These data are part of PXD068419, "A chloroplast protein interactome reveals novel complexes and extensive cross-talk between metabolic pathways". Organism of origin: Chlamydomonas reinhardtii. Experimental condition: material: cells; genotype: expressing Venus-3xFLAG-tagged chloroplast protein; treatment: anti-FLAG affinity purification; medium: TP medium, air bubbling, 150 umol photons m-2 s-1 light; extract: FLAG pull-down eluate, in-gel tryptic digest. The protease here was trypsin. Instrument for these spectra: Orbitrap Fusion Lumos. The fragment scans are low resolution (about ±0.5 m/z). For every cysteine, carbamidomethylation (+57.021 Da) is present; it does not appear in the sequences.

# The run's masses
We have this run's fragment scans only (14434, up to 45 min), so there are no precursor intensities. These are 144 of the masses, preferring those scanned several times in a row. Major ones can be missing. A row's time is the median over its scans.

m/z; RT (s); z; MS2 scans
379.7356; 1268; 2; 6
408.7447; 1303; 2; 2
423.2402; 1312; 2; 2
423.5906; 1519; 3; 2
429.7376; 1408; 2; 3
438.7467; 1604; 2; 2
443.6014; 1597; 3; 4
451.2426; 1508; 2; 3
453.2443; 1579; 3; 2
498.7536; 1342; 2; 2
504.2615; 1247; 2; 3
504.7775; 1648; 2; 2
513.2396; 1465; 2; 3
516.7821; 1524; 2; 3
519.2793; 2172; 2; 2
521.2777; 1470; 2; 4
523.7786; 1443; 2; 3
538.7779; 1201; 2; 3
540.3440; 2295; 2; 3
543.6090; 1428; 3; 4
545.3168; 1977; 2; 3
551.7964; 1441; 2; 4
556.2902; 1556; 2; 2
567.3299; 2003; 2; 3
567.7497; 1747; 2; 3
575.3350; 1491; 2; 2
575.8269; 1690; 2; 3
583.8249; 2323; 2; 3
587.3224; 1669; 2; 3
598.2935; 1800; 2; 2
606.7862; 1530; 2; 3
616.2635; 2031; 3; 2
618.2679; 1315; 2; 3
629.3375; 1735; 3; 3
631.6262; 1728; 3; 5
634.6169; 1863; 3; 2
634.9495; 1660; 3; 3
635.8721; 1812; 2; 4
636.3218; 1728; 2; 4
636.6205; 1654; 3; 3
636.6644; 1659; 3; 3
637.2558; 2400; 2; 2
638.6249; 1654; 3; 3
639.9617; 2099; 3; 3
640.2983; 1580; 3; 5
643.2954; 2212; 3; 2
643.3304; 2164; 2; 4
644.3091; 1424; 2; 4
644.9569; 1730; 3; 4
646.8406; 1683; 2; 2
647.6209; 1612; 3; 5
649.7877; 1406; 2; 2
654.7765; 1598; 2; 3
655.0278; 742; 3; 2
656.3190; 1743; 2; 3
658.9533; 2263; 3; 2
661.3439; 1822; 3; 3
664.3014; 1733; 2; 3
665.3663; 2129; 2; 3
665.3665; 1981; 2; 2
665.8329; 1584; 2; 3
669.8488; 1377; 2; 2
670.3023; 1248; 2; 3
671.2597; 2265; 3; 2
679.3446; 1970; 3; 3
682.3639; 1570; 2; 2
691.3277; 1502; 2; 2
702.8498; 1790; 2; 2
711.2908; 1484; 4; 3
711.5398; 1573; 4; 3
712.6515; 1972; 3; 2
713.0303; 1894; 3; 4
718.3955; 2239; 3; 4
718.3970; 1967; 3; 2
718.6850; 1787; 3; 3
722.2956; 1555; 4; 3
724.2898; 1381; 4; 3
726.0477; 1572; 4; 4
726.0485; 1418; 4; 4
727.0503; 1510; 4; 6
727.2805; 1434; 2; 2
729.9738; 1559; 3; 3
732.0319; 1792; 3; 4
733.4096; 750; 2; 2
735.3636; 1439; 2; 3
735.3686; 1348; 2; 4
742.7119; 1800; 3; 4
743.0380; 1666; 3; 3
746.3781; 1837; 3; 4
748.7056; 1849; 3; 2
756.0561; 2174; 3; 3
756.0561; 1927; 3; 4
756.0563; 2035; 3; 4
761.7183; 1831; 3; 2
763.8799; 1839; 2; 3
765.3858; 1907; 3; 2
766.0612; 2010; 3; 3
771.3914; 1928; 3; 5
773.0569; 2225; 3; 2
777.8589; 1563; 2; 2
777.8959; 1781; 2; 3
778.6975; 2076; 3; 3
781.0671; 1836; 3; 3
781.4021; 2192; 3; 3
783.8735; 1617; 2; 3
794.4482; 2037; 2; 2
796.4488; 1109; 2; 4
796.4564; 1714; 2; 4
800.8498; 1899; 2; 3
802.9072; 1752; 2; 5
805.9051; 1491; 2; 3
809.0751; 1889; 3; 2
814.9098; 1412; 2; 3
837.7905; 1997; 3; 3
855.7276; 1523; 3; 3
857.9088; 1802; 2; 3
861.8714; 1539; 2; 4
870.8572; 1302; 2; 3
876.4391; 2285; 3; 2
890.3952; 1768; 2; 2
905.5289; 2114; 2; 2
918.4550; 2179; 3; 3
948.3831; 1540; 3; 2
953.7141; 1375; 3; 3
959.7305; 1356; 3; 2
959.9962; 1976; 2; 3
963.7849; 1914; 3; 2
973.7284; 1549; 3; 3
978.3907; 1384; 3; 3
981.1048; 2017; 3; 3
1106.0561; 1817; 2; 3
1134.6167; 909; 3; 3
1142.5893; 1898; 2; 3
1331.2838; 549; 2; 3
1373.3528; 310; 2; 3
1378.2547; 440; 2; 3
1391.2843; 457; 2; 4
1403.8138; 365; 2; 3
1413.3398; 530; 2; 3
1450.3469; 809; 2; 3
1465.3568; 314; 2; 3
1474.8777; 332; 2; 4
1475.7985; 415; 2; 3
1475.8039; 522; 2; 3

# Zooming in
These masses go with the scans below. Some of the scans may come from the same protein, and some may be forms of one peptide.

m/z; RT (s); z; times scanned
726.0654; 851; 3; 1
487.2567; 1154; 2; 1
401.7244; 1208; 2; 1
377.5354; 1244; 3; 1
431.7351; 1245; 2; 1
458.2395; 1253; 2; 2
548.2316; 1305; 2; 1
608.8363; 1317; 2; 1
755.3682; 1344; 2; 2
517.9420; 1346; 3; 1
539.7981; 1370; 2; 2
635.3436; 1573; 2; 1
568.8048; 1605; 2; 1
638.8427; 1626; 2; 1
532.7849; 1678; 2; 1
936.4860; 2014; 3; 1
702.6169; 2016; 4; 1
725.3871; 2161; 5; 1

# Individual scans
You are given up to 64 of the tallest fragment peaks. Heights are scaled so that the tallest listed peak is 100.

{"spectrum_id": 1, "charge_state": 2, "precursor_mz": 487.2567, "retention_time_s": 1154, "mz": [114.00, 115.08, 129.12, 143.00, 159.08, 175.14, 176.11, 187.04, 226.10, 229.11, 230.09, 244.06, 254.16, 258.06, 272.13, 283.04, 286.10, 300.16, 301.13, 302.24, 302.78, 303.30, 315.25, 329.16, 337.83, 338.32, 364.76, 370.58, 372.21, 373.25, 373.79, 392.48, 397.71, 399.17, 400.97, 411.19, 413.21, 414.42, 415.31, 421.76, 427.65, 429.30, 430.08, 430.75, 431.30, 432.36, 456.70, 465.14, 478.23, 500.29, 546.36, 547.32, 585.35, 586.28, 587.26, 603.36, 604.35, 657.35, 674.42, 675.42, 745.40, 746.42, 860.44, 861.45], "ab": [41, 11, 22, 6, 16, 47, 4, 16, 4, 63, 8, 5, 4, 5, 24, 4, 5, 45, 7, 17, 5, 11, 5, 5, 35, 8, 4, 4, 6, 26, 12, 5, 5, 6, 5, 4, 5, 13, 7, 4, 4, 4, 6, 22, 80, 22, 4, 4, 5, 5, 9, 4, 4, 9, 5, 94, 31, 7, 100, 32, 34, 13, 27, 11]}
Suggested sequence: (ac)-ADAAGDKKR
Confidence: 99%
Runners-up: -
Protein: Uncharacterized protein (CHLRE_08g360900v5, A8J493)
Explained peaks: 114.00 [b1]; 175.14 [y1]; 229.11 [b2]; 272.13 [a3]; 300.16 [b3]; 302.24 [y5++]; 337.83 [y6++]; 373.25 [y7++]; 430.75 [y8++]; 431.30 [y3]; 432.36 [y3 iso1]; 478.23 [p-H2O++]; 546.36 [y4]; 547.32 [y4 iso1]; 585.35 [y5-H2O]; 586.28 [y5-NH3]; 587.26 [y5-NH3 iso1]; 603.36 [y5]; 604.35 [y5 iso1]; 657.35 [y6-NH3]; 674.42 [y6]; 675.42 [y6 iso1]; 745.40 [y7]; 746.42 [y7 iso1]; 860.44 [y8]; 861.45 [y8 iso1]

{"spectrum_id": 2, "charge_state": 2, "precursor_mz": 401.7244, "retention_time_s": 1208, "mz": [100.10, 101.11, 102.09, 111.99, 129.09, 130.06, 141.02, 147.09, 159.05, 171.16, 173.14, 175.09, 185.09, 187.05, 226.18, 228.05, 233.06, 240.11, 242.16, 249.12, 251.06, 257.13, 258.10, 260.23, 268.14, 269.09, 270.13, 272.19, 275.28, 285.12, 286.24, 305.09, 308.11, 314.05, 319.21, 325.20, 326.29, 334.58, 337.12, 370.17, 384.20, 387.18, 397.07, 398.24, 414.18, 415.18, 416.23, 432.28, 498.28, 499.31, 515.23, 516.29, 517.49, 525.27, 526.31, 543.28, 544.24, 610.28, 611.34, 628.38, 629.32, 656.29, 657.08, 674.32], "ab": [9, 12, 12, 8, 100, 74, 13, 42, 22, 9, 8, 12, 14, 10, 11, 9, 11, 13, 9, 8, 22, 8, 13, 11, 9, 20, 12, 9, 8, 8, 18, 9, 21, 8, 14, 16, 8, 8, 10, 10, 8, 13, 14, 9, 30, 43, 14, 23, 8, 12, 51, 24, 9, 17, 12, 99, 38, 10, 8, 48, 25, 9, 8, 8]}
Suggested sequence: ERAGELK
Confidence: 90%
Runners-up: -
Protein: Uncharacterized protein (CHLRE_11g467633v5, A0A2K3D7I6)
Explained peaks: 129.09 [y1-H2O]; 147.09 [y1]; 242.16 [y2-H2O]; 258.10 [a2]; 260.23 [y2]; 268.14 [b2-H2O]; 269.09 [b2-NH3]; 286.24 [b2]; 414.18 [b4]; 525.27 [b5-H2O]; 543.28 [b5]; 544.24 [b5 iso1]; 656.29 [b6]

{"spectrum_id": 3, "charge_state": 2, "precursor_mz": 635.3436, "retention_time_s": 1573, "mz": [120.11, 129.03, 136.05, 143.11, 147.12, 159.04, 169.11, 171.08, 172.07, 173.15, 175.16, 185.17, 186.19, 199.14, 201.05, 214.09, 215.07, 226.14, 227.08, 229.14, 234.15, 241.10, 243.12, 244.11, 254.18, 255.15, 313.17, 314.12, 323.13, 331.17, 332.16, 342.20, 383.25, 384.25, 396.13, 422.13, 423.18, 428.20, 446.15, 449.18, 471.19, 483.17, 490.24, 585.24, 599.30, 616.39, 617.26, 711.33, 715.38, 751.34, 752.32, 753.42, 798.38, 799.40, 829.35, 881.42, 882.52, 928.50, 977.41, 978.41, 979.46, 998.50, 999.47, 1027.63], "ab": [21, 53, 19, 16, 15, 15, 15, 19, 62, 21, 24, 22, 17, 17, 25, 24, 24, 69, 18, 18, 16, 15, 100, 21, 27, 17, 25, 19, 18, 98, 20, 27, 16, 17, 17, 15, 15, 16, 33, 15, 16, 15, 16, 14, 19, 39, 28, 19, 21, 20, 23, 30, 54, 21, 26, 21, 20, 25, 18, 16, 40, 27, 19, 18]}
Suggested sequence: NGAVVNVGIDPSK
Confidence: 99%
Runners-up: -
Protein: Uncharacterized protein (CHLRE_01g040000v5, A8HMG7)
Explained peaks: 129.03 [y1-H2O]; 147.12 [y1]; 172.07 [b2]; 226.14 [b3-NH3]; 234.15 [y2]; 243.12 [b3]; 313.17 [y3-H2O]; 331.17 [y3]; 342.20 [b4]; 423.18 [b5-H2O]; 428.20 [y4-H2O]; 446.15 [y4]; 599.30 [y6-NH3]; 616.39 [y6]; 711.33 [b8]; 715.38 [y7]; 829.35 [y8]; 928.50 [y9]; 1027.63 [y10]

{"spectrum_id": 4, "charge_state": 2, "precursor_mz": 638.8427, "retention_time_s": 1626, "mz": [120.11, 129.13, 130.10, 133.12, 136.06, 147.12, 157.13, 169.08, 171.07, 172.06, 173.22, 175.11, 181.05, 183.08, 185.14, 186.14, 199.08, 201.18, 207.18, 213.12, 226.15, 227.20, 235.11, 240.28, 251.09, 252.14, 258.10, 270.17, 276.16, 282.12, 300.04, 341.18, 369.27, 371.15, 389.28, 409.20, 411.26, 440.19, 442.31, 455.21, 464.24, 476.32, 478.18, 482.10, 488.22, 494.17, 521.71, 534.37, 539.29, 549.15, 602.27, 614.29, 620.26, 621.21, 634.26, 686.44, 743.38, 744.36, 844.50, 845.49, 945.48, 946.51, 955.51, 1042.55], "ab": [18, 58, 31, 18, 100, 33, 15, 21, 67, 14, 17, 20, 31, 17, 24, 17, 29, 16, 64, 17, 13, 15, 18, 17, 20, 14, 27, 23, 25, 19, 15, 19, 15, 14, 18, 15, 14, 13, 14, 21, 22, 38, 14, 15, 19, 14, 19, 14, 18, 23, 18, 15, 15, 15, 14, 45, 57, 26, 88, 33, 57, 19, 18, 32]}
Suggested sequence: YAPTTGPLSLEK
Confidence: 99%
Runners-up: -
Protein: Glutathione peroxidase 1, mitochondrial (GPX, P83564)
Explained peaks: 129.13 [y1-H2O]; 147.12 [y1]; 207.18 [a2]; 235.11 [b2]; 258.10 [y2-H2O]; 276.16 [y2]; 389.28 [y3]; 476.32 [y4]; 534.37 [b5]; 686.44 [y6]; 743.38 [y7]; 744.36 [y7 iso1]; 844.50 [y8]; 845.49 [y8 iso1]; 945.48 [y9]; 946.51 [y9 iso1]; 1042.55 [y10]

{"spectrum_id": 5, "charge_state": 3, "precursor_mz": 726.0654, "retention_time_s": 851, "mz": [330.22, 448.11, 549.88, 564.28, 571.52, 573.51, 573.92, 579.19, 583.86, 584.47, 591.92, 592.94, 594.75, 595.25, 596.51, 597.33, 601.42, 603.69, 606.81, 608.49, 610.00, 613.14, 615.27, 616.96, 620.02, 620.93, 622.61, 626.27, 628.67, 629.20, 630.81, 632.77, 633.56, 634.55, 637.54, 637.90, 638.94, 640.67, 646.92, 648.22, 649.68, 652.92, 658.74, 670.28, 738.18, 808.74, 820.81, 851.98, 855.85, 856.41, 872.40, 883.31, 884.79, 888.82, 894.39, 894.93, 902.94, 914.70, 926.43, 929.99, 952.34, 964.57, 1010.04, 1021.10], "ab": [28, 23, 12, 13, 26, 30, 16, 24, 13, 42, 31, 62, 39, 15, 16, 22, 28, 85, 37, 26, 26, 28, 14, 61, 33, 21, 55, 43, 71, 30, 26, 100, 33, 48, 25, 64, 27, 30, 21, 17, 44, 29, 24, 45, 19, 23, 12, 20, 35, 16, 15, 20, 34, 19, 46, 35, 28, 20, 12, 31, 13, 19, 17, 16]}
Suggested sequence: no confident match

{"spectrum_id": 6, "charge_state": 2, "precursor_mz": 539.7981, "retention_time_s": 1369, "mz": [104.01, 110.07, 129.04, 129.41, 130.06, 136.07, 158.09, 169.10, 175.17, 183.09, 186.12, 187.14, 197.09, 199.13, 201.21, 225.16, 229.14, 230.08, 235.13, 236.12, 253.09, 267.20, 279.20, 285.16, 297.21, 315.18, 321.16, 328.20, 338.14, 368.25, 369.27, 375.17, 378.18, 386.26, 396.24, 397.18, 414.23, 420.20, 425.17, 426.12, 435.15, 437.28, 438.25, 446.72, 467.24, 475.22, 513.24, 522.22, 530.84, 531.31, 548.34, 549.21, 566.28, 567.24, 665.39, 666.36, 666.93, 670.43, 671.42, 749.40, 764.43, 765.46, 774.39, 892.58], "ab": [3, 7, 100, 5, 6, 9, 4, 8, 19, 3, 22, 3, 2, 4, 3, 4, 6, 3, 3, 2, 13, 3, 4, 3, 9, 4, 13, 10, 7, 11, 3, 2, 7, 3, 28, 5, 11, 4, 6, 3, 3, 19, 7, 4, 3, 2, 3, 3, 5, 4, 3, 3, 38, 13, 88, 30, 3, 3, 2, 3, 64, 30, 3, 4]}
Suggested sequence: EGKVVEVYR
Confidence: 99%
Runners-up: -
Protein: Uncharacterized protein (CHLRE_01g040000v5, A8HMG7)
Explained peaks: 136.07 [Y immonium]; 158.09 [y1-NH3]; 169.10 [b2-H2O]; 175.17 [y1]; 297.21 [b3-H2O]; 315.18 [b3]; 321.16 [y2-NH3]; 338.14 [y2]; 386.26 [a4]; 396.24 [b4-H2O]; 414.23 [b4]; 420.20 [y3-NH3]; 437.28 [y3]; 438.25 [y3 iso1]; 446.72 [y7++]; 513.24 [b5]; 548.34 [y4-H2O]; 549.21 [y4-NH3]; 566.28 [y4]; 567.24 [y4 iso1]; 665.39 [y5]; 666.36 [y5 iso1]; 764.43 [y6]; 765.46 [y6 iso1]; 892.58 [y7]

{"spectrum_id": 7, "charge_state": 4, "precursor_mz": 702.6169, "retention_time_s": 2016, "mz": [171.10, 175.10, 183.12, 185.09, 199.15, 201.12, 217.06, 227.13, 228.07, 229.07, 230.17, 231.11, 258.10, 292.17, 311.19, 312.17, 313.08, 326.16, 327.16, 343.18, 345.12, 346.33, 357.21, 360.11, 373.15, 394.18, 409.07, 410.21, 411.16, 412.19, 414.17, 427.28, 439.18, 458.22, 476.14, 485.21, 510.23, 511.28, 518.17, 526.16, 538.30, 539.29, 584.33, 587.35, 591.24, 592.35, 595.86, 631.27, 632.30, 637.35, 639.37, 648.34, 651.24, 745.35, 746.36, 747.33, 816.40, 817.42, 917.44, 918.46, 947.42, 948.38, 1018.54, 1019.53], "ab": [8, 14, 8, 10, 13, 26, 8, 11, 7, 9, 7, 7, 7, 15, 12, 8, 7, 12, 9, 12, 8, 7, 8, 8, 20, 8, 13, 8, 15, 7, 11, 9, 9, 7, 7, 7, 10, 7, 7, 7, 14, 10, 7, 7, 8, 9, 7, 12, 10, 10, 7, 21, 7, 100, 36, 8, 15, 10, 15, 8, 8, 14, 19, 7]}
Suggested sequence: GAYFVVLPEVTGVAESGLTTAPGSSIER
Confidence: 90%
Runners-up: -
Protein: Pherophorin domain-containing protein (CHLRE_14g612633v5, A0A2K3CXE4)
Explained peaks: 175.10 [y1]; 292.17 [b3]; 373.15 [y7++]; 411.16 [a4]; 439.18 [b4]; 510.23 [a5 or y10++]; 538.30 [b5]; 591.24 [y5]; 631.27 [y6-NH3]; 637.35 [b6]; 648.34 [y6]; 745.35 [y7]; 746.36 [y7 iso1]; 816.40 [y8]; 917.44 [y9]; 918.46 [y9 iso1]; 1018.54 [y10]; 1019.53 [y10 iso1]

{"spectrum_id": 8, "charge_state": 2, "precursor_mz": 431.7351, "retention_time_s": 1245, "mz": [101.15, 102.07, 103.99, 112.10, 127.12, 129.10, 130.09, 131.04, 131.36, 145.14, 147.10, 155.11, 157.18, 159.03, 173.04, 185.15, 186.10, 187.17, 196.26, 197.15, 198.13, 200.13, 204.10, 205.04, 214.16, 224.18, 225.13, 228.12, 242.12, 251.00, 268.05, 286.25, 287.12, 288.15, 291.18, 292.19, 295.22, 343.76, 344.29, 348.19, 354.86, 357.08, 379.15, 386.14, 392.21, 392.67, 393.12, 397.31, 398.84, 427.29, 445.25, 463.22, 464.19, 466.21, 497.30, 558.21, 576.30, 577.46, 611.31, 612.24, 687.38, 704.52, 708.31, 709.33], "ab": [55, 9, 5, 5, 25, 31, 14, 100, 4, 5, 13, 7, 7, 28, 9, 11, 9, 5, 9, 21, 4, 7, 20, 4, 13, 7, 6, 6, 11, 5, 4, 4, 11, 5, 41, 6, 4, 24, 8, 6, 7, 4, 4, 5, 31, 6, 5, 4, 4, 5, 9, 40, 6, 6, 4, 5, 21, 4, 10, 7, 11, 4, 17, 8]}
Suggested sequence: SAQIATSGK
Confidence: 99%
Runners-up: -
Protein: Uncharacterized protein (CHLRE_02g143367v5, A0A2K3E4J9)
Explained peaks: 129.10 [y1-H2O]; 131.04 [a2]; 147.10 [y1]; 159.03 [b2]; 204.10 [y2]; 287.12 [b3]; 291.18 [y3]; 392.21 [y4]; 445.25 [y5-H2O]; 463.22 [y5]; 464.19 [y5 iso1]; 558.21 [y6-H2O]; 576.30 [y6]; 577.46 [y6 iso1]; 687.38 [y7-NH3]

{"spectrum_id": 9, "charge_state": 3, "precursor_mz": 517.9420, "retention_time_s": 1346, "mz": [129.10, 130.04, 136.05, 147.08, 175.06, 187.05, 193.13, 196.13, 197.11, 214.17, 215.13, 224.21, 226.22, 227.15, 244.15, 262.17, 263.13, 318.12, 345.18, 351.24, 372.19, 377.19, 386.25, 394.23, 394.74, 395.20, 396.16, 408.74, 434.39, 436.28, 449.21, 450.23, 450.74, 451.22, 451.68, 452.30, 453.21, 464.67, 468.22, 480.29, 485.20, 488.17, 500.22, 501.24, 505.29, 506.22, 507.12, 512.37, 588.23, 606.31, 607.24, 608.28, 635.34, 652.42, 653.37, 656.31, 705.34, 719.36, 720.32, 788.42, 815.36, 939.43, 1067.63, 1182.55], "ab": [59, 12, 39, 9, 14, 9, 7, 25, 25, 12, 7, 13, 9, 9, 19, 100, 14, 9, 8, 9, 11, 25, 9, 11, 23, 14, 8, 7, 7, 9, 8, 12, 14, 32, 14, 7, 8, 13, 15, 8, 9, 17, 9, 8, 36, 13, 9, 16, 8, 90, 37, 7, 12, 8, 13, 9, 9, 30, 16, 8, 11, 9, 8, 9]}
Suggested sequence: QLKDKGYLTQDSR
Confidence: 99%
Runners-up: -
Protein: Small ribosomal subunit protein uS9c (rps9, O20029)
Explained peaks: 136.05 [Y immonium]; 175.06 [y1]; 214.17 [a2]; 224.21 [b2-H2O or b6+++]; 244.15 [y2-H2O]; 262.17 [y2]; 377.19 [y3]; 395.20 [y10+++]; 468.22 [b4-NH3]; 485.20 [b4]; 505.29 [y4]; 506.22 [y4 iso1]; 606.31 [y5]; 607.24 [y5 iso1]; 652.42 [b6-H2O]; 653.37 [b6-NH3]; 656.31 [y11++]; 719.36 [y6]; 720.32 [y6 iso1]; 939.43 [y8]; 1067.63 [y9]; 1182.55 [y10]

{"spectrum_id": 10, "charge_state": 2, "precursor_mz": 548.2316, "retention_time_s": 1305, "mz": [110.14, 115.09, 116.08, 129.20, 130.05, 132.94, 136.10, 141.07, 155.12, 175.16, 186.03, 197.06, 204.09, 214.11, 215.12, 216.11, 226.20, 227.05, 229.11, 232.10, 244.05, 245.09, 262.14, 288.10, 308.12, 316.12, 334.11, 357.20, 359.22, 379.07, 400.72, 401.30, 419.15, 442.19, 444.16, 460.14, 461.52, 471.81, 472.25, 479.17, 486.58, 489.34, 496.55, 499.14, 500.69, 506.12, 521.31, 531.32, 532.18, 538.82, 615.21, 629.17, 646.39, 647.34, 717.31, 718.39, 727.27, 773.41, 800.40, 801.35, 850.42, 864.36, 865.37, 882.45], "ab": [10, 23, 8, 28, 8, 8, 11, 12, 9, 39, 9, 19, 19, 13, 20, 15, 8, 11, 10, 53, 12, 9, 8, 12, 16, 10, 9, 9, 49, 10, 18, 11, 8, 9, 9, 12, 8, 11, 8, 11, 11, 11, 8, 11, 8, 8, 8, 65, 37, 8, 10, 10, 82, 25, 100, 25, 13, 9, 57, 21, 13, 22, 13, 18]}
Suggested sequence: ACM(ox)AN(deam)GDLAR
Confidence: 95%
Runners-up: -
Protein: Large ribosomal subunit protein uL4 C-terminal domain-containing protein (CHLRE_09g397697v5, A8J0I0)
Explained peaks: 175.16 [y1]; 204.09 [a2]; 214.11 [b2-H2O]; 232.10 [b2]; 359.22 [y3]; 379.07 [b3]; 531.32 [y5]; 646.39 [y6]; 647.34 [y6 iso1]; 717.31 [y7]; 718.39 [y7 iso1]; 850.42 [b8]; 864.36 [y8]; 865.37 [y8 iso1]

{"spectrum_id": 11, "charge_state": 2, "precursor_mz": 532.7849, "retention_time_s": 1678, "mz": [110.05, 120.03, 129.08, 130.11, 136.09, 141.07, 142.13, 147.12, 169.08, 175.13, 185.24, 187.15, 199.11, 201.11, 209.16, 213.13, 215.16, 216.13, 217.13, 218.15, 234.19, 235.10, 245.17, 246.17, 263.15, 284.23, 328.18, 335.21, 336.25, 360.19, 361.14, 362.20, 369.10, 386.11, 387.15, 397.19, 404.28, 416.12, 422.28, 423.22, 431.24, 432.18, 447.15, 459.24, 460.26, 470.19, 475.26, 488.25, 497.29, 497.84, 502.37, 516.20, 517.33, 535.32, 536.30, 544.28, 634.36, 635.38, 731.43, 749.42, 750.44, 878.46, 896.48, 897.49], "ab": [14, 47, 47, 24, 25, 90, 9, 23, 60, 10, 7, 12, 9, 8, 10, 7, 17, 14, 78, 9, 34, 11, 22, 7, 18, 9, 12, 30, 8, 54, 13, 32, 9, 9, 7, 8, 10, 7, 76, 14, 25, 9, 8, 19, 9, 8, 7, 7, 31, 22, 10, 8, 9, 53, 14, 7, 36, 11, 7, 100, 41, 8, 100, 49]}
Suggested sequence: APFDVLSTSK
Confidence: 99%
Runners-up: -
Protein: Small ribosomal subunit protein uS9c (rps9, O20029)
Explained peaks: 120.03 [F immonium]; 129.08 [y1-H2O]; 141.07 [a2]; 147.12 [y1]; 169.08 [b2]; 217.13 [y2-NH3]; 234.19 [y2]; 335.21 [y3]; 422.28 [y4]; 423.22 [y4 iso1]; 431.24 [b4]; 432.18 [b4 iso1]; 488.25 [y9-H2O++]; 497.29 [y9++]; 517.33 [y5-H2O]; 535.32 [y5]; 536.30 [y5 iso1]; 634.36 [y6]; 635.38 [y6 iso1]; 731.43 [y7-H2O]; 749.42 [y7]; 750.44 [y7 iso1]; 878.46 [y8-H2O]; 896.48 [y8]; 897.49 [y8 iso1]

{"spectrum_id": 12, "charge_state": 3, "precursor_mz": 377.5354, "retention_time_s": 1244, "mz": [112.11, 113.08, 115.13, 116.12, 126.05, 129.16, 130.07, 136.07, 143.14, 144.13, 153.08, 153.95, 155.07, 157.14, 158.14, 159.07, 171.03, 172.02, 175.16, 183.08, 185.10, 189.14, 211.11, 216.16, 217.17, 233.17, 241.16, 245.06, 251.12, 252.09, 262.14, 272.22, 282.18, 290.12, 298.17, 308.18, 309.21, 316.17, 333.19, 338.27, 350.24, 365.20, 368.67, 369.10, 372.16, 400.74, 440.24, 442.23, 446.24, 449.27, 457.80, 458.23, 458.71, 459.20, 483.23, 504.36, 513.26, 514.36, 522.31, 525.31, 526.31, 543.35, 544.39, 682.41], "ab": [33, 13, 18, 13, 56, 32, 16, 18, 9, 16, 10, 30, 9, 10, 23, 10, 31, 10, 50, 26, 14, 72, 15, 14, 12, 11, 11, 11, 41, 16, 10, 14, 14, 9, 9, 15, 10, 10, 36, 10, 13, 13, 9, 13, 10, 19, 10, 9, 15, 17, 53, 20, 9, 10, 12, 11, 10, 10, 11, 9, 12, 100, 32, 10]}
Suggested sequence: SENTRPIASR
Confidence: 99%
Runners-up: -
Protein: Uncharacterized protein (CHLRE_09g389150v5, A0A2K3DDM6)
Explained peaks: 175.16 [y1]; 189.14 [a2]; 262.14 [y2]; 272.22 [y5++]; 333.19 [y3]; 350.24 [y6++]; 400.74 [y7++]; 446.24 [y4]; 457.80 [y8++]; 522.31 [y9++]; 543.35 [y5]; 544.39 [y5 iso1]

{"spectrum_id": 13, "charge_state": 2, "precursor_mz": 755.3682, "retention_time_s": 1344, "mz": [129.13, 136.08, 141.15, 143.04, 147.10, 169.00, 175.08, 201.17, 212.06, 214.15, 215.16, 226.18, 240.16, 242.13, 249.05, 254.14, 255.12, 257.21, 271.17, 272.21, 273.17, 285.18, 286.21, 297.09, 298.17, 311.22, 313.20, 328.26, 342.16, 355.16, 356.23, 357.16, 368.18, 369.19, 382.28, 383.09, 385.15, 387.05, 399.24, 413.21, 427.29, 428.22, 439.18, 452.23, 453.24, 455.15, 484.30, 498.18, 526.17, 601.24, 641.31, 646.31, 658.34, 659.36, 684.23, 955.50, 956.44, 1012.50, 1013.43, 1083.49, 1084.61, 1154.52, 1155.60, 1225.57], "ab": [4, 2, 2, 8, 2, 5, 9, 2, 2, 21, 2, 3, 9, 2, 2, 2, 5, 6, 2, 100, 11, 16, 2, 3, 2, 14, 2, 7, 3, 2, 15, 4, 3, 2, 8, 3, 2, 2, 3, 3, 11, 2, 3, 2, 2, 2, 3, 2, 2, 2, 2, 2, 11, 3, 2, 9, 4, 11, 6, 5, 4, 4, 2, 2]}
Suggested sequence: AAAAAAAGPAEPSSDPR
Confidence: 99%
Runners-up: -
Protein: Uncharacterized protein (CHLRE_09g389150v5, A0A2K3DDM6)
Explained peaks: 143.04 [b2]; 175.08 [y1]; 214.15 [b3]; 254.14 [y2-H2O]; 255.12 [y2-NH3]; 257.21 [a4]; 272.21 [y2]; 285.18 [b4]; 328.26 [a5]; 356.23 [b5]; 357.16 [b5 iso1]; 399.24 [a6]; 427.29 [b6]; 428.22 [b6 iso1]; 641.31 [y6-NH3]; 658.34 [y6]; 659.36 [y6 iso1]; 955.50 [y9]; 956.44 [y9 iso1]; 1012.50 [y10]; 1013.43 [y10 iso1]; 1083.49 [y11]; 1084.61 [y11 iso1]; 1154.52 [y12]; 1155.60 [y12 iso1]; 1225.57 [y13]

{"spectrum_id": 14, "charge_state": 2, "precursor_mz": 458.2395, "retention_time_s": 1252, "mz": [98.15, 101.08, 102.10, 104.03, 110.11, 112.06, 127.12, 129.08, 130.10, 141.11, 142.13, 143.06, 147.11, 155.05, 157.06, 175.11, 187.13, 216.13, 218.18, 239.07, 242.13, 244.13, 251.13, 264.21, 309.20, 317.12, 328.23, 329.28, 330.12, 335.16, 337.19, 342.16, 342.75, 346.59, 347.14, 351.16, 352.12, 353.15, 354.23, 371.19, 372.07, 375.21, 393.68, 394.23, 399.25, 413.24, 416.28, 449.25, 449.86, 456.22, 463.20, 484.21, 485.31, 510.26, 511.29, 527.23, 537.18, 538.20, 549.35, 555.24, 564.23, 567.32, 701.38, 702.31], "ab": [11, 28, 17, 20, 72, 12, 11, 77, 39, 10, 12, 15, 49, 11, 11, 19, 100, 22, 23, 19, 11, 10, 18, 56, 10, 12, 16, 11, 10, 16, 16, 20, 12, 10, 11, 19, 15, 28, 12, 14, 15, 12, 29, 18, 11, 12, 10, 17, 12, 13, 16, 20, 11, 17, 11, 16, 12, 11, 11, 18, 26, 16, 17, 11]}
Suggested sequence: TIHTNMAK
Confidence: 99%
Runners-up: -
Protein: Large ribosomal subunit protein uL4 C-terminal domain-containing protein (CHLRE_09g397697v5, A8J0I0)
Explained peaks: 104.03 [M immonium]; 110.11 [H immonium]; 129.08 [y1-H2O]; 147.11 [y1]; 187.13 [a2]; 218.18 [y2]; 449.25 [p-H2O++]; 463.20 [y4]; 549.35 [b5-H2O]; 564.23 [y5]; 567.32 [b5]; 701.38 [y6]

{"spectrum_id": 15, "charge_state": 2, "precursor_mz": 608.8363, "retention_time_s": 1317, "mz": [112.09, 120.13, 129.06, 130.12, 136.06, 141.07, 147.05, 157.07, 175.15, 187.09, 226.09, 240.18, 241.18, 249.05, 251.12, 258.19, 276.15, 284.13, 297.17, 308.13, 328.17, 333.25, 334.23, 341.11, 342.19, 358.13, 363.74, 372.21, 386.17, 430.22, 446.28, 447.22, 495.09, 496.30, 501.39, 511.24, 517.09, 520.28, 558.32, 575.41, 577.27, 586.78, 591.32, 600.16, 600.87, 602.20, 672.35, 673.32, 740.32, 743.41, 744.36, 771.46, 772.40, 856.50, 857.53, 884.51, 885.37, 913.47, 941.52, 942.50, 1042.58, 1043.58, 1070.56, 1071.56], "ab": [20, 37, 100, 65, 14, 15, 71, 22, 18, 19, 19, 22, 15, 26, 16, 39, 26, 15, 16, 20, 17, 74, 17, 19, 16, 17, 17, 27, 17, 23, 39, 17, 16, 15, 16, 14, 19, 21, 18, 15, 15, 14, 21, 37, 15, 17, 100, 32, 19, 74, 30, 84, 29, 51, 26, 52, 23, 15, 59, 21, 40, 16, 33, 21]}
Suggested sequence: ATRTQNVLGEK
Confidence: 99%
Runners-up: -
Protein: 40S ribosomal protein S3 (CHLRE_02g102250v5, A0A2K3E2C7)
Explained peaks: 129.06 [y1-H2O]; 147.05 [y1]; 258.19 [y2-H2O]; 276.15 [y2]; 333.25 [y3]; 430.22 [b4]; 446.28 [y4]; 558.32 [b5]; 600.16 [p-H2O++]; 672.35 [b6]; 673.32 [b6 iso1]; 771.46 [b7]; 772.40 [b7 iso1]; 884.51 [b8]; 885.37 [b8 iso1]; 941.52 [b9]; 942.50 [b9 iso1]; 1070.56 [b10]; 1071.56 [b10 iso1]

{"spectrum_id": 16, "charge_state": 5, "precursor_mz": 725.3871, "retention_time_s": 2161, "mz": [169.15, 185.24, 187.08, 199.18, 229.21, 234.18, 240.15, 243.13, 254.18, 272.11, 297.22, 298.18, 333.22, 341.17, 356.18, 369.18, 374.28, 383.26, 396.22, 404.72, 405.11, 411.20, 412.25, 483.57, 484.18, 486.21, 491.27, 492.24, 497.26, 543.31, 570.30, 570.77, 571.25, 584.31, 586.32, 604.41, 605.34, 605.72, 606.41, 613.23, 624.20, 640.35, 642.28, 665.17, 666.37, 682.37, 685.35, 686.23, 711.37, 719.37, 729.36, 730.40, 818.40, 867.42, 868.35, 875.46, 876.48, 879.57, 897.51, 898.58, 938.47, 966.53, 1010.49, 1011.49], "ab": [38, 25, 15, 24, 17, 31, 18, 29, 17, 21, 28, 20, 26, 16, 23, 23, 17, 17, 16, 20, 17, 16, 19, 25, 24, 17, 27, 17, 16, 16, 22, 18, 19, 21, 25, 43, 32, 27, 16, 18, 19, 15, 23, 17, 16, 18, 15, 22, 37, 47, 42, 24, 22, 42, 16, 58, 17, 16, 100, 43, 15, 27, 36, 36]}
Suggested sequence: unassigned

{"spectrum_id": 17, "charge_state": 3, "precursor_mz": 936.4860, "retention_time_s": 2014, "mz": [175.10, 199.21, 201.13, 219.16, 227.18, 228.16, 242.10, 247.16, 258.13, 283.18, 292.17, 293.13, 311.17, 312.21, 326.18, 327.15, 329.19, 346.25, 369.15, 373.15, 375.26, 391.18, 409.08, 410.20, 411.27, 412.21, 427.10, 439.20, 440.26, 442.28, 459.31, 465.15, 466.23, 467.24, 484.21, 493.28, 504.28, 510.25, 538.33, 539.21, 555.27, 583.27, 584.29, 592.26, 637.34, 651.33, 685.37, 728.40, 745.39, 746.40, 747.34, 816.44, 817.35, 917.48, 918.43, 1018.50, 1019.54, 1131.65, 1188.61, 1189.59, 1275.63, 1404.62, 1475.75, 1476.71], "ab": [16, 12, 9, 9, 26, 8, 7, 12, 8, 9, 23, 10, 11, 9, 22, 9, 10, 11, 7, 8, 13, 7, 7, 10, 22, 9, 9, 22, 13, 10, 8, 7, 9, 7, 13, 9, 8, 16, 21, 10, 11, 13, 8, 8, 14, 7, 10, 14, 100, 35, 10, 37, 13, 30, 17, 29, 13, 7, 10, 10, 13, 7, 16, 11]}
The same neutral mass as scan 7, at another charge and at about the same time. The peaks in common include scan 7's b4, b5, b6, y1, y7, y8, y9 and y10.
Suggested sequence: GAYFVVLPEVTGVAESGLTTAPGSSIER
Confidence: 99%
Runners-up: -
Protein: Pherophorin domain-containing protein (CHLRE_14g612633v5, A0A2K3CXE4)
Explained peaks: 175.10 [y1]; 292.17 [b3]; 439.20 [b4]; 459.31 [y9++]; 504.28 [y4]; 510.25 [a5 or y10++]; 538.33 [b5]; 539.21 [b5 iso1]; 637.34 [b6]; 728.40 [y7-NH3]; 745.39 [y7]; 746.40 [y7 iso1]; 816.44 [y8]; 817.35 [y8 iso1]; 917.48 [y9]; 918.43 [y9 iso1]; 1018.50 [y10]; 1019.54 [y10 iso1]; 1131.65 [y11]; 1188.61 [y12]; 1275.63 [y13]; 1404.62 [y14]; 1475.75 [y15]; 1476.71 [y15 iso1]

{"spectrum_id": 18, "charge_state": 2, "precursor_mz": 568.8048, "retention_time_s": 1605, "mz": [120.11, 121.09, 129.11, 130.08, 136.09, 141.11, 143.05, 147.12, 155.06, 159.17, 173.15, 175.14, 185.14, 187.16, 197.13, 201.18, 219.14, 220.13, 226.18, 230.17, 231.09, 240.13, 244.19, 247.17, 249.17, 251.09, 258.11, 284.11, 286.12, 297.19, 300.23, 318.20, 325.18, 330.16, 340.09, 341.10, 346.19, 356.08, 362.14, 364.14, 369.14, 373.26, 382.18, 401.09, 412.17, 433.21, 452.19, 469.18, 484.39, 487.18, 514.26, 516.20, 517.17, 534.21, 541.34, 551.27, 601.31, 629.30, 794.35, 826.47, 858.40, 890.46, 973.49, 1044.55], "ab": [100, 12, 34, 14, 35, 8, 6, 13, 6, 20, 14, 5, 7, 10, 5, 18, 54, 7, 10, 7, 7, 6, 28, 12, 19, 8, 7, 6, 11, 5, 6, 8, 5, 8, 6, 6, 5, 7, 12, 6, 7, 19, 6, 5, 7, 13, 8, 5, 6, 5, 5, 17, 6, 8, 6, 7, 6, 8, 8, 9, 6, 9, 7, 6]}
Suggested sequence: FVDAVM(ox)TIPK
Confidence: 75%
Runners-up: none of these (prob. 25%)
Protein: UDP-arabinopyranose mutase (EZY11, A2PZC2), if the peptide is right
Explained peaks: 129.11 [y1-H2O]; 147.12 [y1]; 219.14 [a2]; 226.18 [y2-H2O]; 244.19 [y2]; 247.17 [b2]; 362.14 [b3]; 433.21 [b4]; 514.26 [b5-H2O]; 890.46 [y8]

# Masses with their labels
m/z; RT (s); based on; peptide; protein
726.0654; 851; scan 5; no label; -
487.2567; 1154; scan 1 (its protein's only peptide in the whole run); (ac)-ADAAGDKKR; Uncharacterized protein (A8J493) (rests on one peptide)
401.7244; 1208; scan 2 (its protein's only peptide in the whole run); ERAGELK; Uncharacterized protein (A0A2K3D7I6) (rests on one peptide)
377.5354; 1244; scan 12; SENTRPIASR; Uncharacterized protein (A0A2K3DDM6)
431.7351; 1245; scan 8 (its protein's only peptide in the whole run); SAQIATSGK; Uncharacterized protein (A0A2K3E4J9) (rests on one peptide)
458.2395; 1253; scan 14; TIHTNMAK; Large ribosomal subunit protein uL4 C-terminal domain-containing protein (A8J0I0)
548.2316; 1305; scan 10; ACM(ox)AN(deam)GDLAR; Large ribosomal subunit protein uL4 C-terminal domain-containing protein (A8J0I0)
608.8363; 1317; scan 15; ATRTQNVLGEK; 40S ribosomal protein S3 (A0A2K3E2C7)
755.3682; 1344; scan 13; AAAAAAAGPAEPSSDPR; Uncharacterized protein (A0A2K3DDM6)
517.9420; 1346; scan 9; QLKDKGYLTQDSR; rps9
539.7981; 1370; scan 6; EGKVVEVYR; Uncharacterized protein (A8HMG7)
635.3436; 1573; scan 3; NGAVVNVGIDPSK; Uncharacterized protein (A8HMG7)
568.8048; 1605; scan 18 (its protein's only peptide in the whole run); FVDAVM(ox)TIPK (uncertain); EZY11, if the peptide is right (rests on one peptide)
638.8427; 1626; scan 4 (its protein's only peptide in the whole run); YAPTTGPLSLEK; GPX (rests on one peptide)
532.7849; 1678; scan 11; APFDVLSTSK; rps9
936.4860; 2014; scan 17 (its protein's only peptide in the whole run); GAYFVVLPEVTGVAESGLTTAPGSSIER; Pherophorin domain-containing protein (A0A2K3CXE4) (rests on one peptide)
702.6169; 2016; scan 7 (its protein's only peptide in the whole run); GAYFVVLPEVTGVAESGLTTAPGSSIER; Pherophorin domain-containing protein (A0A2K3CXE4) (rests on one peptide)
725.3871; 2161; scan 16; no label; -

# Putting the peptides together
- Scans 3 and 6: 2 peptides of Uncharacterized protein (CHLRE_01g040000v5, A8HMG7). These scans cover residues 66-74 and 90-102 of its 145 residues.
- Scans 9 and 11: 2 peptides of Small ribosomal subunit protein uS9c (rps9, O20029). These scans cover residues 50-59 and 158-170 of its 191 residues.
- Scans 10 and 14: 2 peptides of Large ribosomal subunit protein uL4 C-terminal domain-containing protein (CHLRE_09g397697v5, A8J0I0). These scans cover residues 39-46 and 282-291 of its 410 residues.
- Scans 12 and 13: 2 peptides of Uncharacterized protein (CHLRE_09g389150v5, A0A2K3DDM6). These scans cover residues 119-128 and 432-448 of its 1287 residues.